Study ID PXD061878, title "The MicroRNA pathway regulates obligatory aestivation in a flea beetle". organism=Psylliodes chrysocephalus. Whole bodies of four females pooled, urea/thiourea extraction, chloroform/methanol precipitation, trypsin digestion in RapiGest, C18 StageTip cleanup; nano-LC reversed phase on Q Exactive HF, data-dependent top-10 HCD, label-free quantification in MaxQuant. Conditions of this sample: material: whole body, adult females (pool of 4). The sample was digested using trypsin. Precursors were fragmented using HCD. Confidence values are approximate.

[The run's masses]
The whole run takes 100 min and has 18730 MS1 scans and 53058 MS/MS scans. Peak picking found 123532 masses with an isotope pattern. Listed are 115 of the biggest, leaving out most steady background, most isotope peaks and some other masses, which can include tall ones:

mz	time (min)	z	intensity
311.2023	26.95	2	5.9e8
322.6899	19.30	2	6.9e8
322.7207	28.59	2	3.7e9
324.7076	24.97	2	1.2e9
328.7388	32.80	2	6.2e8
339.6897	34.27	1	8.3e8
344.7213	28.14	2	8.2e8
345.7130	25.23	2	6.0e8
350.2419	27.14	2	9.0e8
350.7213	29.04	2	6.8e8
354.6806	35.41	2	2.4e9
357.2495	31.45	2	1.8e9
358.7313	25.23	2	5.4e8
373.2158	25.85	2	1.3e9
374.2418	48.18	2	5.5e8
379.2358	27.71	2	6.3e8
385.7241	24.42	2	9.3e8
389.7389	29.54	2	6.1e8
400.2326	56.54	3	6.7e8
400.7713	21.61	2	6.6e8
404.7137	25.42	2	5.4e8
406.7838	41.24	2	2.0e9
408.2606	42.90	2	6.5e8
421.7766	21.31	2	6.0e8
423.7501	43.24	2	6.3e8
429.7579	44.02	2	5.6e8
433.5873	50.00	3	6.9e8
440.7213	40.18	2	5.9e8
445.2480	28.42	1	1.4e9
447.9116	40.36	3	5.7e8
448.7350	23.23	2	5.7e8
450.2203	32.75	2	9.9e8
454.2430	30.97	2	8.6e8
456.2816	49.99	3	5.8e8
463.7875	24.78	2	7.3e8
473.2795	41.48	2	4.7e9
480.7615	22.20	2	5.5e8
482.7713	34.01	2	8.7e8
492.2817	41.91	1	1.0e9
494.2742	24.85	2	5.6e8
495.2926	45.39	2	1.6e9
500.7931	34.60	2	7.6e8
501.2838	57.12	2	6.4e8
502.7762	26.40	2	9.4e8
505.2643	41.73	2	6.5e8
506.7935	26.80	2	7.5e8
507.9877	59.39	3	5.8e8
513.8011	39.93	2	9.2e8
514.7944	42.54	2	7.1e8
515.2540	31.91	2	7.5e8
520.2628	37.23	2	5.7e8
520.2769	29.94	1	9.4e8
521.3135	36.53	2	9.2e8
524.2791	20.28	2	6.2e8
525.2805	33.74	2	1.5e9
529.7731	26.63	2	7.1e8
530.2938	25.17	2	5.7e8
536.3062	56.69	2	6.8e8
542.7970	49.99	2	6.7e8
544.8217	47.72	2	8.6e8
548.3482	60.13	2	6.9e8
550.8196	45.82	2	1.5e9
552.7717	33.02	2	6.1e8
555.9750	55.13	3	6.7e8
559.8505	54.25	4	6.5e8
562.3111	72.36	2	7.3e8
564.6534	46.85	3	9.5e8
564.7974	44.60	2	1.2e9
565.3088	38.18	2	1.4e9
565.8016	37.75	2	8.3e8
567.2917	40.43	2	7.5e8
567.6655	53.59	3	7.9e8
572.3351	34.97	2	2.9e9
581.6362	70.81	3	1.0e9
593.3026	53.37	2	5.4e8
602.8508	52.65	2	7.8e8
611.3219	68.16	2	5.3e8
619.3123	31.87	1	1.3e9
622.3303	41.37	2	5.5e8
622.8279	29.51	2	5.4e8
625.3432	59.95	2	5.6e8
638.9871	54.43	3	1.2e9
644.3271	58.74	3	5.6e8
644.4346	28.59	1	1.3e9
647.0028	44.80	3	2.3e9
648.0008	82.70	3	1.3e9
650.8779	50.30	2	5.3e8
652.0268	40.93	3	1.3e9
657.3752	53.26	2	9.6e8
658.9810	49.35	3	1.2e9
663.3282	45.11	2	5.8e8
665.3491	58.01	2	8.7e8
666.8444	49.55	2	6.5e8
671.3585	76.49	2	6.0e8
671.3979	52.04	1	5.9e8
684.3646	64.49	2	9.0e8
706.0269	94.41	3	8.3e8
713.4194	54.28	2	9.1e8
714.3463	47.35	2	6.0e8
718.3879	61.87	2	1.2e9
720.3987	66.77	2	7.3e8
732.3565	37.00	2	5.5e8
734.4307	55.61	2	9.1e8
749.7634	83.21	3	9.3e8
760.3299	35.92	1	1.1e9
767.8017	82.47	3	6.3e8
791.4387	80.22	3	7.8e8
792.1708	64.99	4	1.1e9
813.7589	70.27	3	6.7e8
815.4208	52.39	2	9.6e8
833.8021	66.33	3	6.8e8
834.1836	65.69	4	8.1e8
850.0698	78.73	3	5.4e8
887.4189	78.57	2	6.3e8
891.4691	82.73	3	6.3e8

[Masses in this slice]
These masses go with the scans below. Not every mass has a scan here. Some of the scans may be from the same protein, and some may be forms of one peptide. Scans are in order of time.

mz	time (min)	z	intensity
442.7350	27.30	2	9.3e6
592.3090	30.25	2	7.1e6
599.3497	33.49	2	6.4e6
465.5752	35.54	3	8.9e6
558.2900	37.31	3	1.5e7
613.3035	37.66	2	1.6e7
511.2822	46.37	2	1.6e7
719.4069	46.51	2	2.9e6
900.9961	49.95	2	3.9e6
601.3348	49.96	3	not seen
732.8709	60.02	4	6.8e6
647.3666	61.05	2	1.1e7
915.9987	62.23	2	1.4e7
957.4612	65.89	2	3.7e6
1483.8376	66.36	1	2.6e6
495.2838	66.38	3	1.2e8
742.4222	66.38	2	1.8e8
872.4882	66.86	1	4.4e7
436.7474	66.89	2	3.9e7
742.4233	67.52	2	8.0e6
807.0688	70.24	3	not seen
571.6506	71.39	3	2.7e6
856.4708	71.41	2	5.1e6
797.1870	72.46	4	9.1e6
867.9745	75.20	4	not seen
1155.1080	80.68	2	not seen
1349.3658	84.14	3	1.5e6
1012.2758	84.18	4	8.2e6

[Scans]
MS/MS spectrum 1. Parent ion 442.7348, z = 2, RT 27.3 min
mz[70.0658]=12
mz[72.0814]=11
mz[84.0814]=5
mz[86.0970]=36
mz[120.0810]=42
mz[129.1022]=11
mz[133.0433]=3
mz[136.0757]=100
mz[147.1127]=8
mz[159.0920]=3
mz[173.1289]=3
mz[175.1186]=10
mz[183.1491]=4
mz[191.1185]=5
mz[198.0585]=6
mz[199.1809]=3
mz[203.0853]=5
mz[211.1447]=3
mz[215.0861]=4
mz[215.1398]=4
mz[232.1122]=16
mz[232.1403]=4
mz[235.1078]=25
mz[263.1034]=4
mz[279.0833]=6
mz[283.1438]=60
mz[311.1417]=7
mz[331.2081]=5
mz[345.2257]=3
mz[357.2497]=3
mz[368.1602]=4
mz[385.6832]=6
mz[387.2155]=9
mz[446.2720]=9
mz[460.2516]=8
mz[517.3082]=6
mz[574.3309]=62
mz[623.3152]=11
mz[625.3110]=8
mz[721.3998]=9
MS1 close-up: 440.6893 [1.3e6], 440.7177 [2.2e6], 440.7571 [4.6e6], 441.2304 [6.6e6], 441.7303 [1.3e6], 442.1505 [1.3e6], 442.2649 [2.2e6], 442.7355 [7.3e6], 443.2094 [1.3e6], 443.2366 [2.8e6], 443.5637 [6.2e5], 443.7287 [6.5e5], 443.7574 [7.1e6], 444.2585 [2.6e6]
Possible identities:
  YFGATIGR | 99%
Protein: Aldose 1-epimerase (PSYICH_LOCUS1922, A0A9P0CJ94)
Fragment matches: 86.0970 [L/I immonium], 120.0810 [F immonium], 136.0757 [Y immonium], 175.1186 [y1], 215.1398 [int(TI)], 232.1403 [y2], 283.1438 [a2], 311.1417 [b2], 345.2257 [y3], 368.1602 [b3], 446.2720 [y4], 517.3082 [y5], 574.3309 [y6], 721.3998 [y7]

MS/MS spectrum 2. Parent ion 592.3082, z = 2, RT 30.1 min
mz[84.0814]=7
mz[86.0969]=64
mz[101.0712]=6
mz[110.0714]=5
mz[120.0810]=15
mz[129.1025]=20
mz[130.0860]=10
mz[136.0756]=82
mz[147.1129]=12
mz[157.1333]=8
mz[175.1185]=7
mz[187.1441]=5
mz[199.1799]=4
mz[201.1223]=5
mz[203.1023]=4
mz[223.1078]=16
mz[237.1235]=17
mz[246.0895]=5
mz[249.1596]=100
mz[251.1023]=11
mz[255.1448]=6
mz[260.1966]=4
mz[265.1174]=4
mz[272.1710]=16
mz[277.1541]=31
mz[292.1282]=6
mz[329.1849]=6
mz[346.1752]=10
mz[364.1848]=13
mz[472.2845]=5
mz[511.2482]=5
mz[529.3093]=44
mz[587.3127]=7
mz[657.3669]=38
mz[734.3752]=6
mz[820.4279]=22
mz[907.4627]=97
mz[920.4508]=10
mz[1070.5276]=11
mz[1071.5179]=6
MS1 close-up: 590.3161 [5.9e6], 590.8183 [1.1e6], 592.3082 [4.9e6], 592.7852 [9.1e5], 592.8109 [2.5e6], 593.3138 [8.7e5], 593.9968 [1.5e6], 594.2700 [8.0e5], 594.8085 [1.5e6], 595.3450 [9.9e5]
Possible identities:
  LYSYQGSLPR | 99%
Protein: carnitine O-palmitoyltransferase (PSYICH_LOCUS13788, A0A9P0D6D5)
Fragment matches: 86.0969 [L/I immonium], 101.0712 [Q immonium], 136.0756 [Y immonium], 175.1185 [y1], 201.1223 [int(SL)], 223.1078 [int(YS-CO)], 249.1596 [a2], 251.1023 [int(YS)], 255.1448 [y2-NH3], 272.1710 [y2], 277.1541 [b2], 292.1282 [int(YQ)], 329.1849 [y6 2+], 346.1752 [b3-H2O], 364.1848 [b3], 472.2845 [y4], 529.3093 [y5], 657.3669 [y6], 820.4279 [y7], 907.4627 [y8], 1070.5276 [y9]

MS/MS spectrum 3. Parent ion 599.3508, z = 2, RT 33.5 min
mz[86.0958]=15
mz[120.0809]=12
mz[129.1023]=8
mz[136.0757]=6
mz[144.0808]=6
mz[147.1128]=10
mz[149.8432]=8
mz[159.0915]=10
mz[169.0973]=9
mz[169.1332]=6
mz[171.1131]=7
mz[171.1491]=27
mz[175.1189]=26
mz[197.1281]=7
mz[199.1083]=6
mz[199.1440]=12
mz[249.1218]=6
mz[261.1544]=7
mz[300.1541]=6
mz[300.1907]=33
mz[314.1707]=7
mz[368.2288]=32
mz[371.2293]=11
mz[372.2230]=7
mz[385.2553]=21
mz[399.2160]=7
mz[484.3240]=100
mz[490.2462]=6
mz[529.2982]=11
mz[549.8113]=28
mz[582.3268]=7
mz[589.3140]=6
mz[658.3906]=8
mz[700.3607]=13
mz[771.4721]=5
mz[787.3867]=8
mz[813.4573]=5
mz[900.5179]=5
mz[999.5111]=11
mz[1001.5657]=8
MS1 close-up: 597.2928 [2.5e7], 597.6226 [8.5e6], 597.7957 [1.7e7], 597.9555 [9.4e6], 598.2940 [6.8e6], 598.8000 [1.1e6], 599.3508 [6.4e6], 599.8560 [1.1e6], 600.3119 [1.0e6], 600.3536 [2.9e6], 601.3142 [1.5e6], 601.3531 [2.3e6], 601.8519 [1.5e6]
Possible identities:
  VPTELGQVINK | 90%
Protein: Aldose 1-epimerase (PSYICH_LOCUS1922, A0A9P0CJ94)
Fragment matches: 86.0958 [L/I immonium], 129.1023 [y1-H2O], 147.1128 [y1], 169.1332 [a2], 197.1281 [b2], 261.1544 [y2], 549.8113 [y10 2+], 658.3906 [y6], 771.4721 [y7], 900.5179 [y8], 1001.5657 [y9]

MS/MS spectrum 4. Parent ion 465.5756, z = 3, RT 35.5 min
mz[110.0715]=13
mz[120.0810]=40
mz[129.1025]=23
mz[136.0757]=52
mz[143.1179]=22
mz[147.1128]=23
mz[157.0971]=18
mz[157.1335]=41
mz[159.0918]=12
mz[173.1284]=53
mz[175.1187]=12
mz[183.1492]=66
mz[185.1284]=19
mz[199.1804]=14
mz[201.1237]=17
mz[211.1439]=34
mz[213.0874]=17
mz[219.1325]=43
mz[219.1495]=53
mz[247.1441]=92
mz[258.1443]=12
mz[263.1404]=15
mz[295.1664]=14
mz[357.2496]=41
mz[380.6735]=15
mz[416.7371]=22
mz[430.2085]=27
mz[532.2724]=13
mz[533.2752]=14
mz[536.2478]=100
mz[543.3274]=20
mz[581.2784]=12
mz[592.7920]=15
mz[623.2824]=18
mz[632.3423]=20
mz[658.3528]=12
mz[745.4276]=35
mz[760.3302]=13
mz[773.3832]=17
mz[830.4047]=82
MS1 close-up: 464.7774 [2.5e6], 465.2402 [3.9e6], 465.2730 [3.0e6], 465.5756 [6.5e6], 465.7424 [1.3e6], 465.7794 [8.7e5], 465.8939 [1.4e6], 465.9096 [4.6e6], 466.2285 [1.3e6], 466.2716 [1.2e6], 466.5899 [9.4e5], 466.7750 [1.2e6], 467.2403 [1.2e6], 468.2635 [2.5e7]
Possible identities:
  LPLPDVHDTMTR | 99%
Protein: carnitine O-palmitoyltransferase (PSYICH_LOCUS13788, A0A9P0D6D5)
Fragment matches: 110.0715 [H immonium], 175.1187 [y1], 183.1492 [a2], 211.1439 [b2], 380.6735 [y6 2+], 430.2085 [y7 2+], 536.2478 [y9 2+], 592.7920 [y10 2+], 623.2824 [y5]

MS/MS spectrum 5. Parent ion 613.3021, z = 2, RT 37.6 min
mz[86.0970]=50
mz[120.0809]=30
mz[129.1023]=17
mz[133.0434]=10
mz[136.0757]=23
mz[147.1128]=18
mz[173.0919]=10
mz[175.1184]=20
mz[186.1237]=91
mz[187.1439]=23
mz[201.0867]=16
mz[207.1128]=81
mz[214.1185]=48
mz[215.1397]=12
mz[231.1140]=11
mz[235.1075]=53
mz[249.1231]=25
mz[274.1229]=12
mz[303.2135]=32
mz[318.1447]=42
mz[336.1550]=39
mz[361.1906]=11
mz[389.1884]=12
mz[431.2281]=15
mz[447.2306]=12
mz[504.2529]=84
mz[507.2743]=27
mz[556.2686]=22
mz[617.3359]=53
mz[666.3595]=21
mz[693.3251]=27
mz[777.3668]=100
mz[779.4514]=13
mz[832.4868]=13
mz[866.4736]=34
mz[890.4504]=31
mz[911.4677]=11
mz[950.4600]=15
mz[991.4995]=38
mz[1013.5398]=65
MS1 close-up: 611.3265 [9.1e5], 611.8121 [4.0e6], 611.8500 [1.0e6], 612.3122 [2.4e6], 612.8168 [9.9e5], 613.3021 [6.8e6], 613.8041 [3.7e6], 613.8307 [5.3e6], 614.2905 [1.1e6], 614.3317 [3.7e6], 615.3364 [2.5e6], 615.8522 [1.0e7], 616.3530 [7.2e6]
Possible identities:
  SFTLC[Carbamidomethyl]IGSNAR | 99%
Protein: carnitine O-palmitoyltransferase (PSYICH_LOCUS13788, A0A9P0D6D5)
Fragment matches: 86.0970 [L/I immonium], 120.0809 [F immonium], 133.0434 [C(cam) immonium], 175.1184 [y1], 187.1439 [int(TL-CO)], 207.1128 [a2], 215.1397 [int(TL)], 231.1140 [int(FT-H2O)], 235.1075 [b2], 249.1231 [int(FT)], 274.1229 [int(LC[Carbamidomethyl])], 318.1447 [b3-H2O], 336.1550 [b3], 389.1884 [y7 2+], 431.2281 [b4-H2O], 447.2306 [y4], 504.2529 [y5], 617.3359 [y6], 777.3668 [y7], 890.4504 [y8], 991.4995 [y9]

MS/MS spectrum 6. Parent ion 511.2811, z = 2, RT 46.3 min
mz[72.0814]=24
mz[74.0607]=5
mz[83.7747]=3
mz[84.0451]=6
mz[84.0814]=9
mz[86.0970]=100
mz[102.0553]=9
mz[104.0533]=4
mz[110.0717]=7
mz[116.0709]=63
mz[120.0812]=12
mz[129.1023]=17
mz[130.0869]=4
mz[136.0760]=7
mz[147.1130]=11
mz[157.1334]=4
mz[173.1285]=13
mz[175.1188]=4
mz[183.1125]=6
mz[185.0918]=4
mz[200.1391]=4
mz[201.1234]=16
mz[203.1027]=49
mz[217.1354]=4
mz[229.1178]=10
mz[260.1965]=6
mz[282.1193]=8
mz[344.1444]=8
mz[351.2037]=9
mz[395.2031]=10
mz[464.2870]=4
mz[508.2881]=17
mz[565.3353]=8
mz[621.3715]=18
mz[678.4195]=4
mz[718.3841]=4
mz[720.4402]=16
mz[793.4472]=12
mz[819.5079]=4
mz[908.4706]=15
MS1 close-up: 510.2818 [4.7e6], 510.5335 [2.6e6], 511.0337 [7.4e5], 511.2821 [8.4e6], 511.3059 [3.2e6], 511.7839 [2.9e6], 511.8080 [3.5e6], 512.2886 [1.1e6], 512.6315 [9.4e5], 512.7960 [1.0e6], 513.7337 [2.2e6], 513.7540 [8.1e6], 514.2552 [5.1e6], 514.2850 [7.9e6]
Possible identities:
  IDDITIGFK | 99%
Protein: Aldose 1-epimerase (PSYICH_LOCUS1922, A0A9P0CJ94)
Fragment matches: 74.0607 [T immonium], 84.0814 [K-NH3 immonium], 86.0970 [L/I immonium], 120.0812 [F immonium], 129.1023 [y1-H2O], 130.0869 [y1-NH3], 147.1130 [y1], 201.1234 [a2], 229.1178 [b2], 344.1444 [b3], 351.2037 [y3], 464.2870 [y4], 565.3353 [y5], 678.4195 [y6], 793.4472 [y7], 908.4706 [y8]

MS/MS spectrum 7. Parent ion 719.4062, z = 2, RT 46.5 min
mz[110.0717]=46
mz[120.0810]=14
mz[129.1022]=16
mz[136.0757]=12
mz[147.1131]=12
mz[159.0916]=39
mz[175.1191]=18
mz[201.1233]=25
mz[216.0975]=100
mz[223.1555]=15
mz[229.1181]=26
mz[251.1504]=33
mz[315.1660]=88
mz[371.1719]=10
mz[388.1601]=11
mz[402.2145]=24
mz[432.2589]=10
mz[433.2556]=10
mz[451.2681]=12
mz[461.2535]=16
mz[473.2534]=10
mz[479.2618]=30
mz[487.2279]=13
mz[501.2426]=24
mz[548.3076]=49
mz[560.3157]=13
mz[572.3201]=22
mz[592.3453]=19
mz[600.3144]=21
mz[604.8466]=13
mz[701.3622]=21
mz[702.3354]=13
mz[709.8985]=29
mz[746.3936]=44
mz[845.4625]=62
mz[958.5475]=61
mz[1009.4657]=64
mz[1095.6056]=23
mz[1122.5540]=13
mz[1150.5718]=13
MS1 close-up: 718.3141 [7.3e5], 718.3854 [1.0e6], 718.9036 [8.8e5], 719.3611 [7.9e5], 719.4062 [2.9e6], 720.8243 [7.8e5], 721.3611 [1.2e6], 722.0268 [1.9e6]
Possible identities:
  EVLHLVWQSGIR at M+1 | 99%
Protein: carnitine O-palmitoyltransferase (PSYICH_LOCUS13788, A0A9P0D6D5)
Fragment matches: 110.0717 [H immonium], 159.0916 [W immonium], 175.1191 [y1], 201.1233 [a2], 216.0975 [int(QS)], 223.1555 [int(LH-CO)], 229.1181 [b2], 251.1504 [int(LH)], 432.2589 [y4], 451.2681 [a4], 461.2535 [b4-H2O], 479.2618 [b4], 501.2426 [int(VWQS)], 548.3076 [y9 2+], 560.3157 [y5], 592.3453 [b5], 604.8466 [y10 2+], 709.8985 [parent-H2O 2+], 746.3936 [y6], 845.4625 [y7], 958.5475 [y8], 1095.6056 [y9]

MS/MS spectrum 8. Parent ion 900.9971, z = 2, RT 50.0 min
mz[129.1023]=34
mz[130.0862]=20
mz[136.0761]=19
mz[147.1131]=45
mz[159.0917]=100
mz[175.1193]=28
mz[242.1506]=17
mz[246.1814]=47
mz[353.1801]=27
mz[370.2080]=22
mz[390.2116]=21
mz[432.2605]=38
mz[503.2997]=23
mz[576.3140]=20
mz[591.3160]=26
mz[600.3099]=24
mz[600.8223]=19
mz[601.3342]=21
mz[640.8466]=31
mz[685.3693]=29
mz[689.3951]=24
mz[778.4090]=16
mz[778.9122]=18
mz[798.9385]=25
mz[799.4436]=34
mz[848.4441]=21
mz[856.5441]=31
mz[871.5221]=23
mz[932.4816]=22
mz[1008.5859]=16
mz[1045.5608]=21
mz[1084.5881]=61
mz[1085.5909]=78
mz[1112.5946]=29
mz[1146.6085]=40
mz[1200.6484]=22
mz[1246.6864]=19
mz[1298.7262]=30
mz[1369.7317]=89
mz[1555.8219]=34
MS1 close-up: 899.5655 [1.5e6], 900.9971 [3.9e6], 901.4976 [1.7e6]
Possible identities:
  TETLRPLSVDSVAWVK | 90%
Protein: carnitine O-palmitoyltransferase (PSYICH_LOCUS13788, A0A9P0D6D5)
Fragment matches: 129.1023 [y1-H2O], 130.0862 [y1-NH3], 147.1131 [y1], 159.0917 [W immonium], 246.1814 [y2], 432.2605 [y3], 503.2997 [y4], 591.3160 [b11-H2O 2+], 600.3099 [b11 2+], 601.3342 [b5], 640.8466 [b12-H2O 2+], 685.3693 [b13 2+], 689.3951 [y6], 778.4090 [b14 2+], 778.9122 [b14 2+ isotope], 1085.5909 [y10-H2O], 1112.5946 [b10], 1200.6484 [y11], 1369.7317 [b13], 1555.8219 [b14]

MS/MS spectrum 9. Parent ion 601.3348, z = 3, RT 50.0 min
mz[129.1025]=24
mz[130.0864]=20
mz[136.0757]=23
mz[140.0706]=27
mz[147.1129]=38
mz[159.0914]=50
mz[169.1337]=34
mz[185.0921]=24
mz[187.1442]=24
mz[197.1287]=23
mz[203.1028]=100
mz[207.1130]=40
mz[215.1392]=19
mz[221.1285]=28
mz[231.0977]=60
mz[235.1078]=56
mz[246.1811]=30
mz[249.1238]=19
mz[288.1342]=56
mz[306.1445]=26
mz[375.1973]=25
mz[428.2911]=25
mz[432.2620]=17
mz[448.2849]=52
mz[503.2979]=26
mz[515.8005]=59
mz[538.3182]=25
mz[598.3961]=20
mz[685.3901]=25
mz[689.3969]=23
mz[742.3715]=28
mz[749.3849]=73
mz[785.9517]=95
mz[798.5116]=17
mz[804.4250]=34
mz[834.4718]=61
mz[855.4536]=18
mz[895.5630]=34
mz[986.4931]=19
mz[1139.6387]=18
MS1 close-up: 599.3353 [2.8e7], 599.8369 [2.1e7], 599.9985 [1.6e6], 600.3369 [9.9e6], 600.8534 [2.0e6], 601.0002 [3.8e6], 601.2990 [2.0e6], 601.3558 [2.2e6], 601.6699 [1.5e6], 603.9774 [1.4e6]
Possible identities:
  TETLRPLSVDSVAWVK at M+1 | 90%
Protein: carnitine O-palmitoyltransferase (PSYICH_LOCUS13788, A0A9P0D6D5)
Fragment matches: 129.1025 [y1-H2O], 130.0864 [y1-NH3], 147.1129 [y1], 159.0914 [W immonium], 203.1028 [a2], 231.0977 [b2], 246.1811 [y2], 432.2620 [y3], 503.2979 [y4], 689.3969 [y6], 785.9517 [y14 2+], 804.4250 [y7]

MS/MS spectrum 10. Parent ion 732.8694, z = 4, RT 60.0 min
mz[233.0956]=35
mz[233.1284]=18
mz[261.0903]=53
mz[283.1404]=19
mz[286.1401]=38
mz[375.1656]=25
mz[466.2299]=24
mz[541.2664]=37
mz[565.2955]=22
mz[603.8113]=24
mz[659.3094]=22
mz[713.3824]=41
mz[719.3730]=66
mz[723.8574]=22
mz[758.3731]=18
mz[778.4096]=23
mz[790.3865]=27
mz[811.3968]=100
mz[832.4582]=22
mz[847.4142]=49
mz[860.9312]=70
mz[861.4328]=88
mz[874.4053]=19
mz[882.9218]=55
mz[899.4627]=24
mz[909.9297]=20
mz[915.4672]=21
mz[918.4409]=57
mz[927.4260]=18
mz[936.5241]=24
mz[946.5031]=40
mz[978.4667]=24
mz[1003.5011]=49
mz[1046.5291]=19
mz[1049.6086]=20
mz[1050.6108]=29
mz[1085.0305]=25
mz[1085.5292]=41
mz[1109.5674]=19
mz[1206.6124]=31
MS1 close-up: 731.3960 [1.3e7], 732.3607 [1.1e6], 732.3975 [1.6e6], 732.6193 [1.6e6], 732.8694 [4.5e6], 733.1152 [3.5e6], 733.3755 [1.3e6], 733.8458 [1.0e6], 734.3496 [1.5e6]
Possible identities:
  MEIDGIVYGLAANNGENHLHGGVVGFDK at M+2 | 90%
Protein: Aldose 1-epimerase (PSYICH_LOCUS1922, A0A9P0CJ94)
Fragment matches: 233.0956 [a2], 261.0903 [b2], 286.1401 [int(IDG)], 466.2299 [y4], 565.2955 [y5], 659.3094 [b6], 758.3731 [b7], 778.4096 [y8], 790.3865 [y15 2+], 847.4142 [y16 2+], 874.4053 [y17-NH3 2+], 882.9218 [y17 2+], 909.9297 [y18-NH3 2+], 915.4672 [y9], 918.4409 [y18 2+], 927.4260 [b27 3+], 978.4667 [b9], 1003.5011 [y20 2+], 1085.0305 [y21 2+], 1085.5292 [y21 2+ isotope]

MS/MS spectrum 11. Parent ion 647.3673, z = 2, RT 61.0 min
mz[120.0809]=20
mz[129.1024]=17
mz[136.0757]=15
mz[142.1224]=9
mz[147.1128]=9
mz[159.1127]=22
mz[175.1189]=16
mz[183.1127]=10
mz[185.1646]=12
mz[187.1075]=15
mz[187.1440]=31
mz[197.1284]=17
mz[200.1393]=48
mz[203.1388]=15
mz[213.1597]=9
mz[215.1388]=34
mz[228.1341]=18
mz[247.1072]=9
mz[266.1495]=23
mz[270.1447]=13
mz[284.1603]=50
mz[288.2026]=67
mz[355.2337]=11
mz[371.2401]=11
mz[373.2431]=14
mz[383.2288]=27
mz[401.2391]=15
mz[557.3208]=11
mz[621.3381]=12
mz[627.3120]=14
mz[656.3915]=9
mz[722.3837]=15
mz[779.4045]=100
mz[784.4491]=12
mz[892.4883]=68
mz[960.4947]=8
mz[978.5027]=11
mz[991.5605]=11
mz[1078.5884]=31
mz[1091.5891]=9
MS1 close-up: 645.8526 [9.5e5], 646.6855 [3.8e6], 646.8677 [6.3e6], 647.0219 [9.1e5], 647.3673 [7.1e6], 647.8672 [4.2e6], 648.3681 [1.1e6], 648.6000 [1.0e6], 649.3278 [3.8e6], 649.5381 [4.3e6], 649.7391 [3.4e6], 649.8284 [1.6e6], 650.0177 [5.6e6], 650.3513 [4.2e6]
Possible identities:
  LTSVLGTAFDLR at M+1 | 99%
Protein: Aldose 1-epimerase (PSYICH_LOCUS1922, A0A9P0CJ94)
Fragment matches: 120.0809 [F immonium], 159.1127 [int(SV-CO)], 175.1189 [y1], 185.1646 [int(VL-CO)], 187.1075 [int(SV)], 187.1440 [a2], 197.1284 [b2-H2O], 213.1597 [int(VL)], 215.1388 [b2], 284.1603 [b3-H2O], 288.2026 [y2], 373.2431 [a4], 383.2288 [b4-H2O], 401.2391 [b4], 621.3381 [y5], 722.3837 [y6], 779.4045 [y7], 892.4883 [y8], 991.5605 [y9], 1078.5884 [y10]

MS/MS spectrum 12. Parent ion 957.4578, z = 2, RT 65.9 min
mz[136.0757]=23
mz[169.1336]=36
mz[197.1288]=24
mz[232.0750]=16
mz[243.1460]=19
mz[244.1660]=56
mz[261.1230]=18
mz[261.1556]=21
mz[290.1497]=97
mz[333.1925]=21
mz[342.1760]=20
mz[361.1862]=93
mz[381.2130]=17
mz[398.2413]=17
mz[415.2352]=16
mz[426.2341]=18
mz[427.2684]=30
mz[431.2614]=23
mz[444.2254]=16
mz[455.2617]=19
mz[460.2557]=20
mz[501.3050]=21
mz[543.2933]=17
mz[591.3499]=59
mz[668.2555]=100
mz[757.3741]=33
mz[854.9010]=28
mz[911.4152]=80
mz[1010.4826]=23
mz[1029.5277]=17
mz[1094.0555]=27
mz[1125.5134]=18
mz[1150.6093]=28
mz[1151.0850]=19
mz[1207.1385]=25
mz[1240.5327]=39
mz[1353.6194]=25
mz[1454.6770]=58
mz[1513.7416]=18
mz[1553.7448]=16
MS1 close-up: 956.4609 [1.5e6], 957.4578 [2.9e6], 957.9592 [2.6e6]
Possible identities:
  AAFAVTLDDVPYEYDPK | 99%
Protein: carnitine O-palmitoyltransferase (PSYICH_LOCUS13788, A0A9P0D6D5)
Fragment matches: 136.0757 [Y immonium], 169.1336 [int(VP-CO)], 197.1288 [int(VP)], 244.1660 [y2], 261.1230 [int(PY)], 290.1497 [b3], 333.1925 [a4], 361.1862 [b4], 460.2557 [b5], 543.2933 [b6-H2O], 668.2555 [int(PYEYD)], 911.4152 [y7], 1010.4826 [y8], 1125.5134 [y9], 1240.5327 [y10], 1353.6194 [y11], 1454.6770 [y12], 1553.7448 [y13]

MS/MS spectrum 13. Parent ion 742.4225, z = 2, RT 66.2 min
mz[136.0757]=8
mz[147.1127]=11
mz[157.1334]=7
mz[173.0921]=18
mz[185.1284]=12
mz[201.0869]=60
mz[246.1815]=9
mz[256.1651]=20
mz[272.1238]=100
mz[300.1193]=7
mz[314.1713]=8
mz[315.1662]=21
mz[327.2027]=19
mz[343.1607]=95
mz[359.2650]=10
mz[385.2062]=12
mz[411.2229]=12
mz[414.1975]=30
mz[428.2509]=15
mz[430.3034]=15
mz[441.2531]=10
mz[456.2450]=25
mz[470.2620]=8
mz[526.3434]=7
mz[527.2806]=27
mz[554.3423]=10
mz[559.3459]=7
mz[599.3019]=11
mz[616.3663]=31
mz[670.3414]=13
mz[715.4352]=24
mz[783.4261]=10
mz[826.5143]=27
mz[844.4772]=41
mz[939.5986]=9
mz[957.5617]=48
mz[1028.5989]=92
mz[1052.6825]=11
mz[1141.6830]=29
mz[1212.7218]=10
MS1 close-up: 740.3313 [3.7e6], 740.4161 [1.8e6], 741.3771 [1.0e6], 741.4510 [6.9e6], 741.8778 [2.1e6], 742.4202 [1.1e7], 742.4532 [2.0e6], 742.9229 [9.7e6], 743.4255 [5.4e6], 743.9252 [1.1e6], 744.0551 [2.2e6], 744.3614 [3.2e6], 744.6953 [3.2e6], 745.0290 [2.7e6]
Possible identities:
  AEAAIAIEVGEALVK | 99%
Protein: ATP synthase F(1) complex subunit delta, mitochondrial (PSYICH_LOCUS3320, A0A9P0CQA7)
Fragment matches: 147.1127 [y1], 157.1334 [int(AI-CO)], 173.0921 [a2], 185.1284 [int(AI)], 201.0869 [b2], 246.1815 [y2], 256.1651 [int(AAI)], 272.1238 [b3], 314.1713 [int(AIE)], 315.1662 [a4], 327.2027 [int(AAIA)], 343.1607 [b4], 359.2650 [y3], 385.2062 [int(EAAI)], 428.2509 [a5], 430.3034 [y4], 456.2450 [b5], 527.2806 [b6], 559.3459 [y5], 616.3663 [y6], 715.4352 [y7], 844.4772 [y8], 957.5617 [y9], 1028.5989 [y10], 1141.6830 [y11], 1212.7218 [y12]

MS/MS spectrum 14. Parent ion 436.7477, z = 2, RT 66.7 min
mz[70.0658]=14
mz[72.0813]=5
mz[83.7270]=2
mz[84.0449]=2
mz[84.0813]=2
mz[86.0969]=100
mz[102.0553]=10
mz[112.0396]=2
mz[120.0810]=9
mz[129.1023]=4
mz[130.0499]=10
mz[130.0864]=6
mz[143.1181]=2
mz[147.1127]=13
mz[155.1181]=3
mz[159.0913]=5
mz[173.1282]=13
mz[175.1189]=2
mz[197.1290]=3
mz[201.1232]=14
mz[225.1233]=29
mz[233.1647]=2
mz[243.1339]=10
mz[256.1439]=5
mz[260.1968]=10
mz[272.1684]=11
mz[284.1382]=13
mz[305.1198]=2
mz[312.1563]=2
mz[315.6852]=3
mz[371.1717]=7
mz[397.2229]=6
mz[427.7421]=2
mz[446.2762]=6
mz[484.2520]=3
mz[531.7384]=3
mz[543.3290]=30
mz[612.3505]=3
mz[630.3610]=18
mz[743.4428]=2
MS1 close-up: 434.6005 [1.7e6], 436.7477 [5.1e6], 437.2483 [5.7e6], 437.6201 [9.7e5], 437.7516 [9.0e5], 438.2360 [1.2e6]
Possible identities:
  [Acetyl]-SLSPWLK | 99%
Protein: NADH dehydrogenase [ubiquinone] iron-sulfur protein 5 (PSYICH_LOCUS10408, A0A9P0D0C8)
Fragment matches: 70.0658 [P immonium], 84.0813 [K-NH3 immonium], 86.0969 [L/I immonium], 102.0553 [a1], 129.1023 [y1-H2O], 130.0499 [b1], 130.0864 [y1-NH3], 147.1127 [y1], 159.0913 [W immonium], 173.1282 [int(LS-CO)], 201.1232 [int(LS)], 225.1233 [b2-H2O], 243.1339 [b2], 256.1439 [int(PW-CO)], 260.1968 [y2], 272.1684 [y4 2+], 284.1382 [int(PW)], 312.1563 [b3-H2O], 315.6852 [y5 2+], 371.1717 [int(SPW)], 397.2229 [int(PWL)], 427.7421 [parent-H2O 2+], 446.2762 [y3], 484.2520 [int(LSPW)], 543.3290 [y4], 612.3505 [y5-H2O], 630.3610 [y5], 743.4428 [y6]

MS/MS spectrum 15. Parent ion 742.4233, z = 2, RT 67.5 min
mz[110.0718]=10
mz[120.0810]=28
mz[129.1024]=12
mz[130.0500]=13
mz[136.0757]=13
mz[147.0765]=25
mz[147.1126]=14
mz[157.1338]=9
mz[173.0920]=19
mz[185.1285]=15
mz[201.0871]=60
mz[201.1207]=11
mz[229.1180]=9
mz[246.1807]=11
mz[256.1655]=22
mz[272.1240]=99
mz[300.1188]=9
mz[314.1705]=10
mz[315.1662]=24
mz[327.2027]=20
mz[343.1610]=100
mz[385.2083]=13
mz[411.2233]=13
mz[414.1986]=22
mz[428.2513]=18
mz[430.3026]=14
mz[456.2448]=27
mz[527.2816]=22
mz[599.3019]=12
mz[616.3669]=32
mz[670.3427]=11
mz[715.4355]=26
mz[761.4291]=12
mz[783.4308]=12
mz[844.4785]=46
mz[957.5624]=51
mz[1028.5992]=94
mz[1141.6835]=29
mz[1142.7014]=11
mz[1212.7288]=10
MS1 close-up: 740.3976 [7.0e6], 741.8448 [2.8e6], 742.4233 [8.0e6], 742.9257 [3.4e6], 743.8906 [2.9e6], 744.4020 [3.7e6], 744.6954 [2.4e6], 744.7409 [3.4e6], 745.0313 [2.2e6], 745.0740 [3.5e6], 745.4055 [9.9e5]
Same precursor as scan 13. The peaks in common include scan 13's y4, y6, y7, y8, y9, y10, y11 and y12.
Possible identities:
  AEAAIAIEVGEALVK | 99%
Protein: ATP synthase F(1) complex subunit delta, mitochondrial (PSYICH_LOCUS3320, A0A9P0CQA7)
Fragment matches: 129.1024 [y1-H2O], 147.1126 [y1], 157.1338 [int(AI-CO)], 173.0920 [a2], 185.1285 [int(AI)], 201.0871 [b2], 229.1180 [int(EV)], 246.1807 [y2], 256.1655 [int(AAI)], 272.1240 [b3], 314.1705 [int(AIE)], 315.1662 [a4], 327.2027 [int(AAIA)], 343.1610 [b4], 385.2083 [int(EAAI)], 428.2513 [a5], 430.3026 [y4], 456.2448 [b5], 527.2816 [b6], 616.3669 [y6], 715.4355 [y7], 844.4785 [y8], 957.5624 [y9], 1028.5992 [y10], 1141.6835 [y11], 1212.7288 [y12]

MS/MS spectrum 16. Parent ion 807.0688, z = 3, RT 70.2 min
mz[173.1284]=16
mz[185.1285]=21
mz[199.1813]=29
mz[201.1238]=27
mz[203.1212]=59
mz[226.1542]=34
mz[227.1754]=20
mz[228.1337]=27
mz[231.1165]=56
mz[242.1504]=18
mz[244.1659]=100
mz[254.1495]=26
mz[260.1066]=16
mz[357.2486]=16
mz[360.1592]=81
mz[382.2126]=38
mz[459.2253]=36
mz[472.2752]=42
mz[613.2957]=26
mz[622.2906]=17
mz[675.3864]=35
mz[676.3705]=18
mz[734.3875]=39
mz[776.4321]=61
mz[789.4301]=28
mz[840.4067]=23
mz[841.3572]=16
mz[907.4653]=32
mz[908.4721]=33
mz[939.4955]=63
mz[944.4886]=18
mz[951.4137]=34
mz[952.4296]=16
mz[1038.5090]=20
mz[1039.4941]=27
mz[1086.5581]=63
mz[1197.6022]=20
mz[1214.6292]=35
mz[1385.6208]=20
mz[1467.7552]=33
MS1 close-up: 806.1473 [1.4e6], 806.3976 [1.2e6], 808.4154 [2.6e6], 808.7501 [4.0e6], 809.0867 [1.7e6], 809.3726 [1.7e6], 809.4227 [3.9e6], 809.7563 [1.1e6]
Possible identities:
  VMEVYSNQPGVQFYTGNFLPK at M+1 | 99%
Protein: Aldose 1-epimerase (PSYICH_LOCUS1922, A0A9P0CJ94)
Fragment matches: 203.1212 [a2], 226.1542 [y2-H2O], 228.1337 [int(VQ)], 231.1165 [b2], 244.1659 [y2], 254.1495 [int(PGV)], 357.2486 [y3], 360.1592 [b3], 459.2253 [b4], 622.2906 [b5], 675.3864 [y6], 734.3875 [y13 2+], 776.4321 [y7], 939.4955 [y8], 951.4137 [b8], 1086.5581 [y9], 1197.6022 [y10-NH3], 1214.6292 [y10], 1467.7552 [y13]

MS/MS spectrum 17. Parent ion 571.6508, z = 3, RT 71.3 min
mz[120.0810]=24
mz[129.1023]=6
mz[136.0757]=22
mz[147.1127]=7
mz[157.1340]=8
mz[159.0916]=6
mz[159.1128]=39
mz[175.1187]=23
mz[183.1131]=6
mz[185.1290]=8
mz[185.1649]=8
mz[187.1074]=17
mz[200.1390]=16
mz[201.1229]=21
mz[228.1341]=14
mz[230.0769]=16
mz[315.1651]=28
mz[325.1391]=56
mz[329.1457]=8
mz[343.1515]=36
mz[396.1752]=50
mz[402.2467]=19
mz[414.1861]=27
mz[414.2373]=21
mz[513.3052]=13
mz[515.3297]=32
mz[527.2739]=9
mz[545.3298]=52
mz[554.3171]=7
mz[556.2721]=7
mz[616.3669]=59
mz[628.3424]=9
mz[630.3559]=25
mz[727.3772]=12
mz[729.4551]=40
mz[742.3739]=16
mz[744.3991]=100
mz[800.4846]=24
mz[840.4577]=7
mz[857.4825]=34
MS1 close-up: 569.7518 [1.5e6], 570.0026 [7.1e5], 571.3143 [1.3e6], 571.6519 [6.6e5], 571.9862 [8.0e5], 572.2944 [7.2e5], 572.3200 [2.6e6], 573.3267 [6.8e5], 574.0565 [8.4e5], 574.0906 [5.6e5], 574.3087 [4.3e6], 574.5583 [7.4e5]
Possible identities:
  SVQVVNDLINDINLR at M+1 | 99%
Protein: carnitine O-palmitoyltransferase (PSYICH_LOCUS13788, A0A9P0D6D5)
Fragment matches: 159.1128 [a2], 175.1187 [y1], 187.1074 [b2], 200.1390 [int(VQ-CO)], 228.1341 [int(VQ)], 230.0769 [int(ND)], 315.1651 [b3], 329.1457 [int(VND)], 402.2467 [y3], 414.2373 [b4], 513.3052 [b5], 515.3297 [y4], 630.3559 [y5], 727.3772 [y6-NH3], 742.3739 [b7], 744.3991 [y6], 840.4577 [y7-NH3], 857.4825 [y7]

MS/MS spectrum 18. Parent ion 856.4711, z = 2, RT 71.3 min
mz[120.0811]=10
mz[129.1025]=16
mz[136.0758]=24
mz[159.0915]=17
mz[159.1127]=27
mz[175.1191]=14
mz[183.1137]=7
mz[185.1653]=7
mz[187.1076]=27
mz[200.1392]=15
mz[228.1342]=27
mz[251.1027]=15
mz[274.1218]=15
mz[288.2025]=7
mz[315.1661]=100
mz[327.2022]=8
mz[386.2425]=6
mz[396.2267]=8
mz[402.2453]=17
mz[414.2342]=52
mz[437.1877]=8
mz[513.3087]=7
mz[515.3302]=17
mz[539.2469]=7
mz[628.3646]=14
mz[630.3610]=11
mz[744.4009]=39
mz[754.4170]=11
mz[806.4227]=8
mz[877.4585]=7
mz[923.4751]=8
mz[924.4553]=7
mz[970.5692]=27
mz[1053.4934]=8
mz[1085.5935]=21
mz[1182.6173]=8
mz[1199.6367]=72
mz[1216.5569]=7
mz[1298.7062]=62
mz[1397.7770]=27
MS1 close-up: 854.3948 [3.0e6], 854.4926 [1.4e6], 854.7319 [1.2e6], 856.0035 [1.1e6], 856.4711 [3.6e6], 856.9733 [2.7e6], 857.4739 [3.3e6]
Possible identities:
  SVQVVNDLINDINLR | 99%
Protein: carnitine O-palmitoyltransferase (PSYICH_LOCUS13788, A0A9P0D6D5)
Fragment matches: 159.1127 [a2], 175.1191 [y1], 187.1076 [b2], 200.1392 [int(VQ-CO)], 228.1342 [int(VQ)], 288.2025 [y2], 315.1661 [b3], 327.2022 [int(VQV)], 386.2425 [a4], 396.2267 [b4-H2O], 402.2453 [y3], 414.2342 [b4], 515.3302 [y4], 630.3610 [y5], 744.4009 [y6], 754.4170 [y13-H2O 2+], 970.5692 [y8], 1085.5935 [y9], 1182.6173 [y10-NH3], 1199.6367 [y10], 1298.7062 [y11], 1397.7770 [y12]

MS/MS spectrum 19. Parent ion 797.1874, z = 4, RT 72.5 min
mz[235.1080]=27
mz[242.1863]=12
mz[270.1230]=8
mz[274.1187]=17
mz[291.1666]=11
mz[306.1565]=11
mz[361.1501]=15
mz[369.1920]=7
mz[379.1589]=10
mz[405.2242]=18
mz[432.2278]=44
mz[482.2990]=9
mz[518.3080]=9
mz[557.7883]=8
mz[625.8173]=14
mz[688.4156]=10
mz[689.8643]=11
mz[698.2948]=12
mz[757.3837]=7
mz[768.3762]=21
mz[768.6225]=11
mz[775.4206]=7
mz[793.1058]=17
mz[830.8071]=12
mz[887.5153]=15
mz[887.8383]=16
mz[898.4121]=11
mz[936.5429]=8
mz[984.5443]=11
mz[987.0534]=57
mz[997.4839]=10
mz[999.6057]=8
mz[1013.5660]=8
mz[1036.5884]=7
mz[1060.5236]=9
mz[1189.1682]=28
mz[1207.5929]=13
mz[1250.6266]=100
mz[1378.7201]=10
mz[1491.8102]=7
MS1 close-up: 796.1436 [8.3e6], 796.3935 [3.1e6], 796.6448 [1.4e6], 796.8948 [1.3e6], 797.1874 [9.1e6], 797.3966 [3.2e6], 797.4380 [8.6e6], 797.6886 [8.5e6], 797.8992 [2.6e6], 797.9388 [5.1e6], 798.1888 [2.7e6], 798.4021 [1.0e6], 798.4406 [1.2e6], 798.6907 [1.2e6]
Possible identities:
  FSGSFGILPAHVPTLAVLKPGVVTVYEDSGK | 99%
Protein: ATP synthase F(1) complex subunit delta, mitochondrial (PSYICH_LOCUS3320, A0A9P0CQA7)
Fragment matches: 235.1080 [b2], 242.1863 [int(LK)], 274.1187 [b3-H2O], 291.1666 [y3], 306.1565 [int(PAH)], 361.1501 [b4-H2O], 379.1589 [b4], 405.2242 [int(PAHV)], 482.2990 [int(PTLAV)], 557.7883 [b11 2+], 625.8173 [y12 2+], 689.8643 [y13 2+], 698.2948 [y6], 793.1058 [y23 3+], 830.8071 [y24 3+], 887.5153 [y26 3+], 898.4121 [y8], 936.5429 [y27 3+], 984.5443 [y29 3+], 987.0534 [y19 2+], 997.4839 [y9], 1013.5660 [y30 3+], 1036.5884 [y20 2+], 1189.1682 [y23 2+], 1250.6266 [y12], 1378.7201 [y13], 1491.8102 [y14]

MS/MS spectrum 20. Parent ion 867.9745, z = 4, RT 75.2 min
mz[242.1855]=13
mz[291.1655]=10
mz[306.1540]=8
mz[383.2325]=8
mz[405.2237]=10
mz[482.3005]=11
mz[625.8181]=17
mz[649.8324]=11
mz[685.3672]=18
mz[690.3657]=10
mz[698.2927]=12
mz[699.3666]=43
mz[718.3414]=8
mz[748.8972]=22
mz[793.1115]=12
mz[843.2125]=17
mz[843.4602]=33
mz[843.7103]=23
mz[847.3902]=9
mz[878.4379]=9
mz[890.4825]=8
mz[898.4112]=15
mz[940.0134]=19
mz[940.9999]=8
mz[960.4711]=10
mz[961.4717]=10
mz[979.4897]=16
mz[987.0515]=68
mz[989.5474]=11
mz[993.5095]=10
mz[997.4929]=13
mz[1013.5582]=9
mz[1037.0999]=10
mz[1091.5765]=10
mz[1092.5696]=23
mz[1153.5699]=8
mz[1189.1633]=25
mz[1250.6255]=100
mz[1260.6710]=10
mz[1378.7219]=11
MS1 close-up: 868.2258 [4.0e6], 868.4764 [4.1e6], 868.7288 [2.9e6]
Against scan 19, this peptide measures about 283.15 Da heavier. Shared peaks include scan 19's y9, y12, y12 2+, y13, y19 2+, y23 2+, y23 3+ and y30 3+. Moved by the same mass, divided by the ion's charge: that scan's b11 2+ to 699.3666 (b14 2+ here).
Possible identities:
  VPSFSGSFGILPAHVPTLAVLKPGVVTVYEDSGK | 90%
Protein: ATP synthase F(1) complex subunit delta, mitochondrial (PSYICH_LOCUS3320, A0A9P0CQA7)
Fragment matches: 242.1855 [int(LK)], 291.1655 [y3], 306.1540 [int(PAH)], 405.2237 [int(PAHV)], 482.3005 [int(PTLAV)], 625.8181 [y12 2+], 690.3657 [b14-H2O 2+], 698.2927 [y6], 699.3666 [b14 2+], 748.8972 [b15 2+], 793.1115 [y23 3+], 843.2125 [y33 4+], 843.4602 [y33 4+ isotope], 843.7103 [y33 4+ 2nd isotope], 898.4112 [y8], 940.0134 [b19 2+], 961.4717 [b10-H2O], 979.4897 [b10], 987.0515 [y19 2+], 989.5474 [b20 2+], 997.4929 [y9], 1013.5582 [y30 3+], 1037.0999 [b21-H2O 2+], 1091.5765 [y32 3+], 1092.5696 [b11], 1153.5699 [y11], 1189.1633 [y23 2+], 1250.6255 [y12], 1260.6710 [b13], 1378.7219 [y13]

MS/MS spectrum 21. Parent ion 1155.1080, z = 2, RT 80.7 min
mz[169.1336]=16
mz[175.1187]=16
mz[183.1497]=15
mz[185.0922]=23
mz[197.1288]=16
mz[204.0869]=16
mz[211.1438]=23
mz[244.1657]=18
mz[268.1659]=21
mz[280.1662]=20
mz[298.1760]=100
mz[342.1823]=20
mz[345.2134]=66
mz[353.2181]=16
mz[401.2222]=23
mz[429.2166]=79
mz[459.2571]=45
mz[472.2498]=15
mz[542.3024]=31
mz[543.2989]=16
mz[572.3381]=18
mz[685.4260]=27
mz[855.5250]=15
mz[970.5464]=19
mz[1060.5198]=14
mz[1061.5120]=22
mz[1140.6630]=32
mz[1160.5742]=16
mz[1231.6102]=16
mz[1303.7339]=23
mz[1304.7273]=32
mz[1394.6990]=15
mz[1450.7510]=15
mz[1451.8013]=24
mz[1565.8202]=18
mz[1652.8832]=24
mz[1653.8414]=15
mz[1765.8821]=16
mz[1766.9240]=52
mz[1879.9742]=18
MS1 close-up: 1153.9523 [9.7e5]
Possible identities:
  SPLMINSN[Deamidated]FYGIDAVLLNPTK at M+1 | 75%
  SPLMIN[Deamidated]SNFYGIDAVLLNPTK at M+1 | 5%
  SPLMINSNFYGIDAVLLNPTK at M+2 | 5%
A deamidated peptide is hard to tell from a heavier isotope of the unmodified one.
Protein: carnitine O-palmitoyltransferase (PSYICH_LOCUS13788, A0A9P0D6D5)
Fragment matches (first sequence): 183.1497 [int(PL-CO)], 185.0922 [b2], 211.1438 [int(PL)], 280.1662 [b3-H2O], 298.1760 [b3], 342.1823 [int(PLM)], 345.2134 [y3], 401.2222 [a4], 429.2166 [b4], 459.2571 [y4], 542.3024 [b5], 572.3381 [y5], 685.4260 [y6], 855.5250 [y8], 970.5464 [y9], 1140.6630 [y11], 1303.7339 [y12], 1304.7273 [y12 isotope], 1565.8202 [y14], 1879.9742 [y17]

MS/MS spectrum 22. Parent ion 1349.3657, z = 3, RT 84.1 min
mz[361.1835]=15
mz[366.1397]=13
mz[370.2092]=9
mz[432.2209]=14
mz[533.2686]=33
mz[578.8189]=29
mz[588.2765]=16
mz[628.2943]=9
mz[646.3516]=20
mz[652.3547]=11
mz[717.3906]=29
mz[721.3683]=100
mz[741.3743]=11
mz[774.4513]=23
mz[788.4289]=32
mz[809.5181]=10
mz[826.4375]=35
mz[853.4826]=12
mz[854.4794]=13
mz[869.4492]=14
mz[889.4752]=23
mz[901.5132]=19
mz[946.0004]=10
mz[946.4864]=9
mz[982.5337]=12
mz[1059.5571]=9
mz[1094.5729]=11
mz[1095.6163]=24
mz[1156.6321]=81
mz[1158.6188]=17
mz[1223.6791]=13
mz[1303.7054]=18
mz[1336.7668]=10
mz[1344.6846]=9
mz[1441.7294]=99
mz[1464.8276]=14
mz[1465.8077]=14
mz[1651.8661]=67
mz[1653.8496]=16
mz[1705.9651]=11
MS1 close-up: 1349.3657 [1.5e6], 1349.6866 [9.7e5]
Possible identities:
  ILKPC[Carbamidomethyl]EIQIQLQQILDDESEPLPGEEQLAALTAGER at M+1 | 99%
Protein: carnitine O-palmitoyltransferase (PSYICH_LOCUS13788, A0A9P0D6D5)
Fragment matches: 361.1835 [y3], 370.2092 [int(QIQ)], 432.2209 [y4], 533.2686 [y5], 646.3516 [y6], 717.3906 [y7], 721.3683 [y14 2+], 788.4289 [y8], 826.4375 [y16 2+], 853.4826 [b14 2+], 854.4794 [b7], 901.5132 [y9], 982.5337 [b8], 1095.6163 [b9], 1158.6188 [y11], 1223.6791 [b10], 1336.7668 [b11], 1344.6846 [y13], 1441.7294 [y14], 1464.8276 [b12], 1651.8661 [y16], 1705.9651 [b14]

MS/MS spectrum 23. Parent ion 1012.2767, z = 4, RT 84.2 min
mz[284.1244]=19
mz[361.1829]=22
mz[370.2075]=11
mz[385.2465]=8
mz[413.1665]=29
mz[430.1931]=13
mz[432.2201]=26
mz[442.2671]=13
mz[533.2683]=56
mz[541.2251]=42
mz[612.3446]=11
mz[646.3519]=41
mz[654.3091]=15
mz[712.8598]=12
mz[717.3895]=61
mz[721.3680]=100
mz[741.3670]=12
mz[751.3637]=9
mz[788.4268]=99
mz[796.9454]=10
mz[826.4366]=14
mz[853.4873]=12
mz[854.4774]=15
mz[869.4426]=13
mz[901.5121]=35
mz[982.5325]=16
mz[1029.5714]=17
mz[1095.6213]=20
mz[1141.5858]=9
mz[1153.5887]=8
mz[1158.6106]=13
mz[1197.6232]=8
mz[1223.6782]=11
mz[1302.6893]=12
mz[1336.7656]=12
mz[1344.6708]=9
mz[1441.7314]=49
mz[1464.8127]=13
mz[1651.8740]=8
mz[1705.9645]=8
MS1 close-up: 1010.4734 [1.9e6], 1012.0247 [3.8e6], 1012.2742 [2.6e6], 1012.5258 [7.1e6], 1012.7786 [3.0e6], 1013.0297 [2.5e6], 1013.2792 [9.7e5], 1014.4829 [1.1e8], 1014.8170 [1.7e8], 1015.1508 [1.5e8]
Possible identities:
  ILKPC[Carbamidomethyl]EIQIQLQQILDDESEPLPGEEQLAALTAGER at M+1 | 99%
Protein: carnitine O-palmitoyltransferase (PSYICH_LOCUS13788, A0A9P0D6D5)
Fragment matches: 284.1244 [int(PGE)], 361.1829 [y3], 370.2075 [int(QIQ)], 413.1665 [int(PGEE)], 432.2201 [y4], 533.2683 [y5], 541.2251 [int(PGEEQ)], 646.3519 [y6], 654.3091 [int(PGEEQL)], 712.8598 [y14-NH3 2+], 717.3895 [y7], 721.3680 [y14 2+], 788.4268 [y8], 796.9454 [b13 2+], 826.4366 [y16 2+], 853.4873 [b14 2+], 854.4774 [b7], 901.5121 [y9], 982.5325 [b8], 1029.5714 [y10], 1095.6213 [b9], 1141.5858 [y11-NH3], 1158.6106 [y11], 1197.6232 [b20 2+], 1223.6782 [b10], 1302.6893 [b22 2+], 1336.7656 [b11], 1344.6708 [y13], 1441.7314 [y14], 1464.8127 [b12], 1651.8740 [y16], 1705.9645 [b14]

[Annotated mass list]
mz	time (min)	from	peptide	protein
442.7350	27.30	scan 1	YFGATIGR	Aldose 1-epimerase (A0A9P0CJ94)
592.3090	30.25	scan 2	LYSYQGSLPR	carnitine O-palmitoyltransferase (A0A9P0D6D5)
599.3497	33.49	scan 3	VPTELGQVINK	Aldose 1-epimerase (A0A9P0CJ94)
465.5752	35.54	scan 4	LPLPDVHDTMTR	carnitine O-palmitoyltransferase (A0A9P0D6D5)
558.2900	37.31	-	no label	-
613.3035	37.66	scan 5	SFTLC[Carbamidomethyl]IGSNAR	carnitine O-palmitoyltransferase (A0A9P0D6D5)
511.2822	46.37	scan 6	IDDITIGFK	Aldose 1-epimerase (A0A9P0CJ94)
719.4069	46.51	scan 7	EVLHLVWQSGIR at M+1	carnitine O-palmitoyltransferase (A0A9P0D6D5)
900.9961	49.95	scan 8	TETLRPLSVDSVAWVK	carnitine O-palmitoyltransferase (A0A9P0D6D5)
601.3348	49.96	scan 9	TETLRPLSVDSVAWVK at M+1	carnitine O-palmitoyltransferase (A0A9P0D6D5)
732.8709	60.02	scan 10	MEIDGIVYGLAANNGENHLHGGVVGFDK at M+2	Aldose 1-epimerase (A0A9P0CJ94)
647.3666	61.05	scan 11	LTSVLGTAFDLR at M+1	Aldose 1-epimerase (A0A9P0CJ94)
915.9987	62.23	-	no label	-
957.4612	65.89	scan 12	AAFAVTLDDVPYEYDPK	carnitine O-palmitoyltransferase (A0A9P0D6D5)
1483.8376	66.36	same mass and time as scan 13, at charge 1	AEAAIAIEVGEALVK	ATP synthase F(1) complex subunit delta, mitochondrial (A0A9P0CQA7)
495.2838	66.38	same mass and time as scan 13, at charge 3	AEAAIAIEVGEALVK	ATP synthase F(1) complex subunit delta, mitochondrial (A0A9P0CQA7)
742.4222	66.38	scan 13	AEAAIAIEVGEALVK	ATP synthase F(1) complex subunit delta, mitochondrial (A0A9P0CQA7)
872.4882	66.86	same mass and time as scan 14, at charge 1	[Acetyl]-SLSPWLK	NADH dehydrogenase [ubiquinone] iron-sulfur protein 5 (A0A9P0D0C8)
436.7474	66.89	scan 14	[Acetyl]-SLSPWLK	NADH dehydrogenase [ubiquinone] iron-sulfur protein 5 (A0A9P0D0C8)
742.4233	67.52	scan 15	AEAAIAIEVGEALVK	ATP synthase F(1) complex subunit delta, mitochondrial (A0A9P0CQA7)
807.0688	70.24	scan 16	VMEVYSNQPGVQFYTGNFLPK at M+1	Aldose 1-epimerase (A0A9P0CJ94)
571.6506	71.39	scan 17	SVQVVNDLINDINLR at M+1	carnitine O-palmitoyltransferase (A0A9P0D6D5)
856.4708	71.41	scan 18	SVQVVNDLINDINLR	carnitine O-palmitoyltransferase (A0A9P0D6D5)
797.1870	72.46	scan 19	FSGSFGILPAHVPTLAVLKPGVVTVYEDSGK	ATP synthase F(1) complex subunit delta, mitochondrial (A0A9P0CQA7)
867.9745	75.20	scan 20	VPSFSGSFGILPAHVPTLAVLKPGVVTVYEDSGK	ATP synthase F(1) complex subunit delta, mitochondrial (A0A9P0CQA7)
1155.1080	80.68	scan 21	SPLMINSN[Deamidated]FYGIDAVLLNPTK at M+1 (uncertain)	carnitine O-palmitoyltransferase (A0A9P0D6D5)
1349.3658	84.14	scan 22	ILKPC[Carbamidomethyl]EIQIQLQQILDDESEPLPGEEQLAALTAGER at M+1	carnitine O-palmitoyltransferase (A0A9P0D6D5)
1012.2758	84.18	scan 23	ILKPC[Carbamidomethyl]EIQIQLQQILDDESEPLPGEEQLAALTAGER at M+1	carnitine O-palmitoyltransferase (A0A9P0D6D5)

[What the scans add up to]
- Scans 1, 3, 6, 10, 11 and 16: 6 peptides of Aldose 1-epimerase (PSYICH_LOCUS1922, A0A9P0CJ94). These scans cover residues 59-67, 79-86, 96-123, 224-246 and 281-301 of its 357 residues.
- Scans 2, 4, 5, 7, 8, 9, 12, 17, 18, 21, 22 and 23: 9 peptides of carnitine O-palmitoyltransferase (PSYICH_LOCUS13788, A0A9P0D6D5). These scans cover residues 26-37, 164-185, 246-266, 351-386, 412-428, 453-463, 530-544 and 599-614 of its 772 residues.
- Scans 13, 15, 19 and 20: 3 peptides of ATP synthase F(1) complex subunit delta, mitochondrial (PSYICH_LOCUS3320, A0A9P0CQA7). These scans cover residues 50-83 and 141-155 of its 158 residues.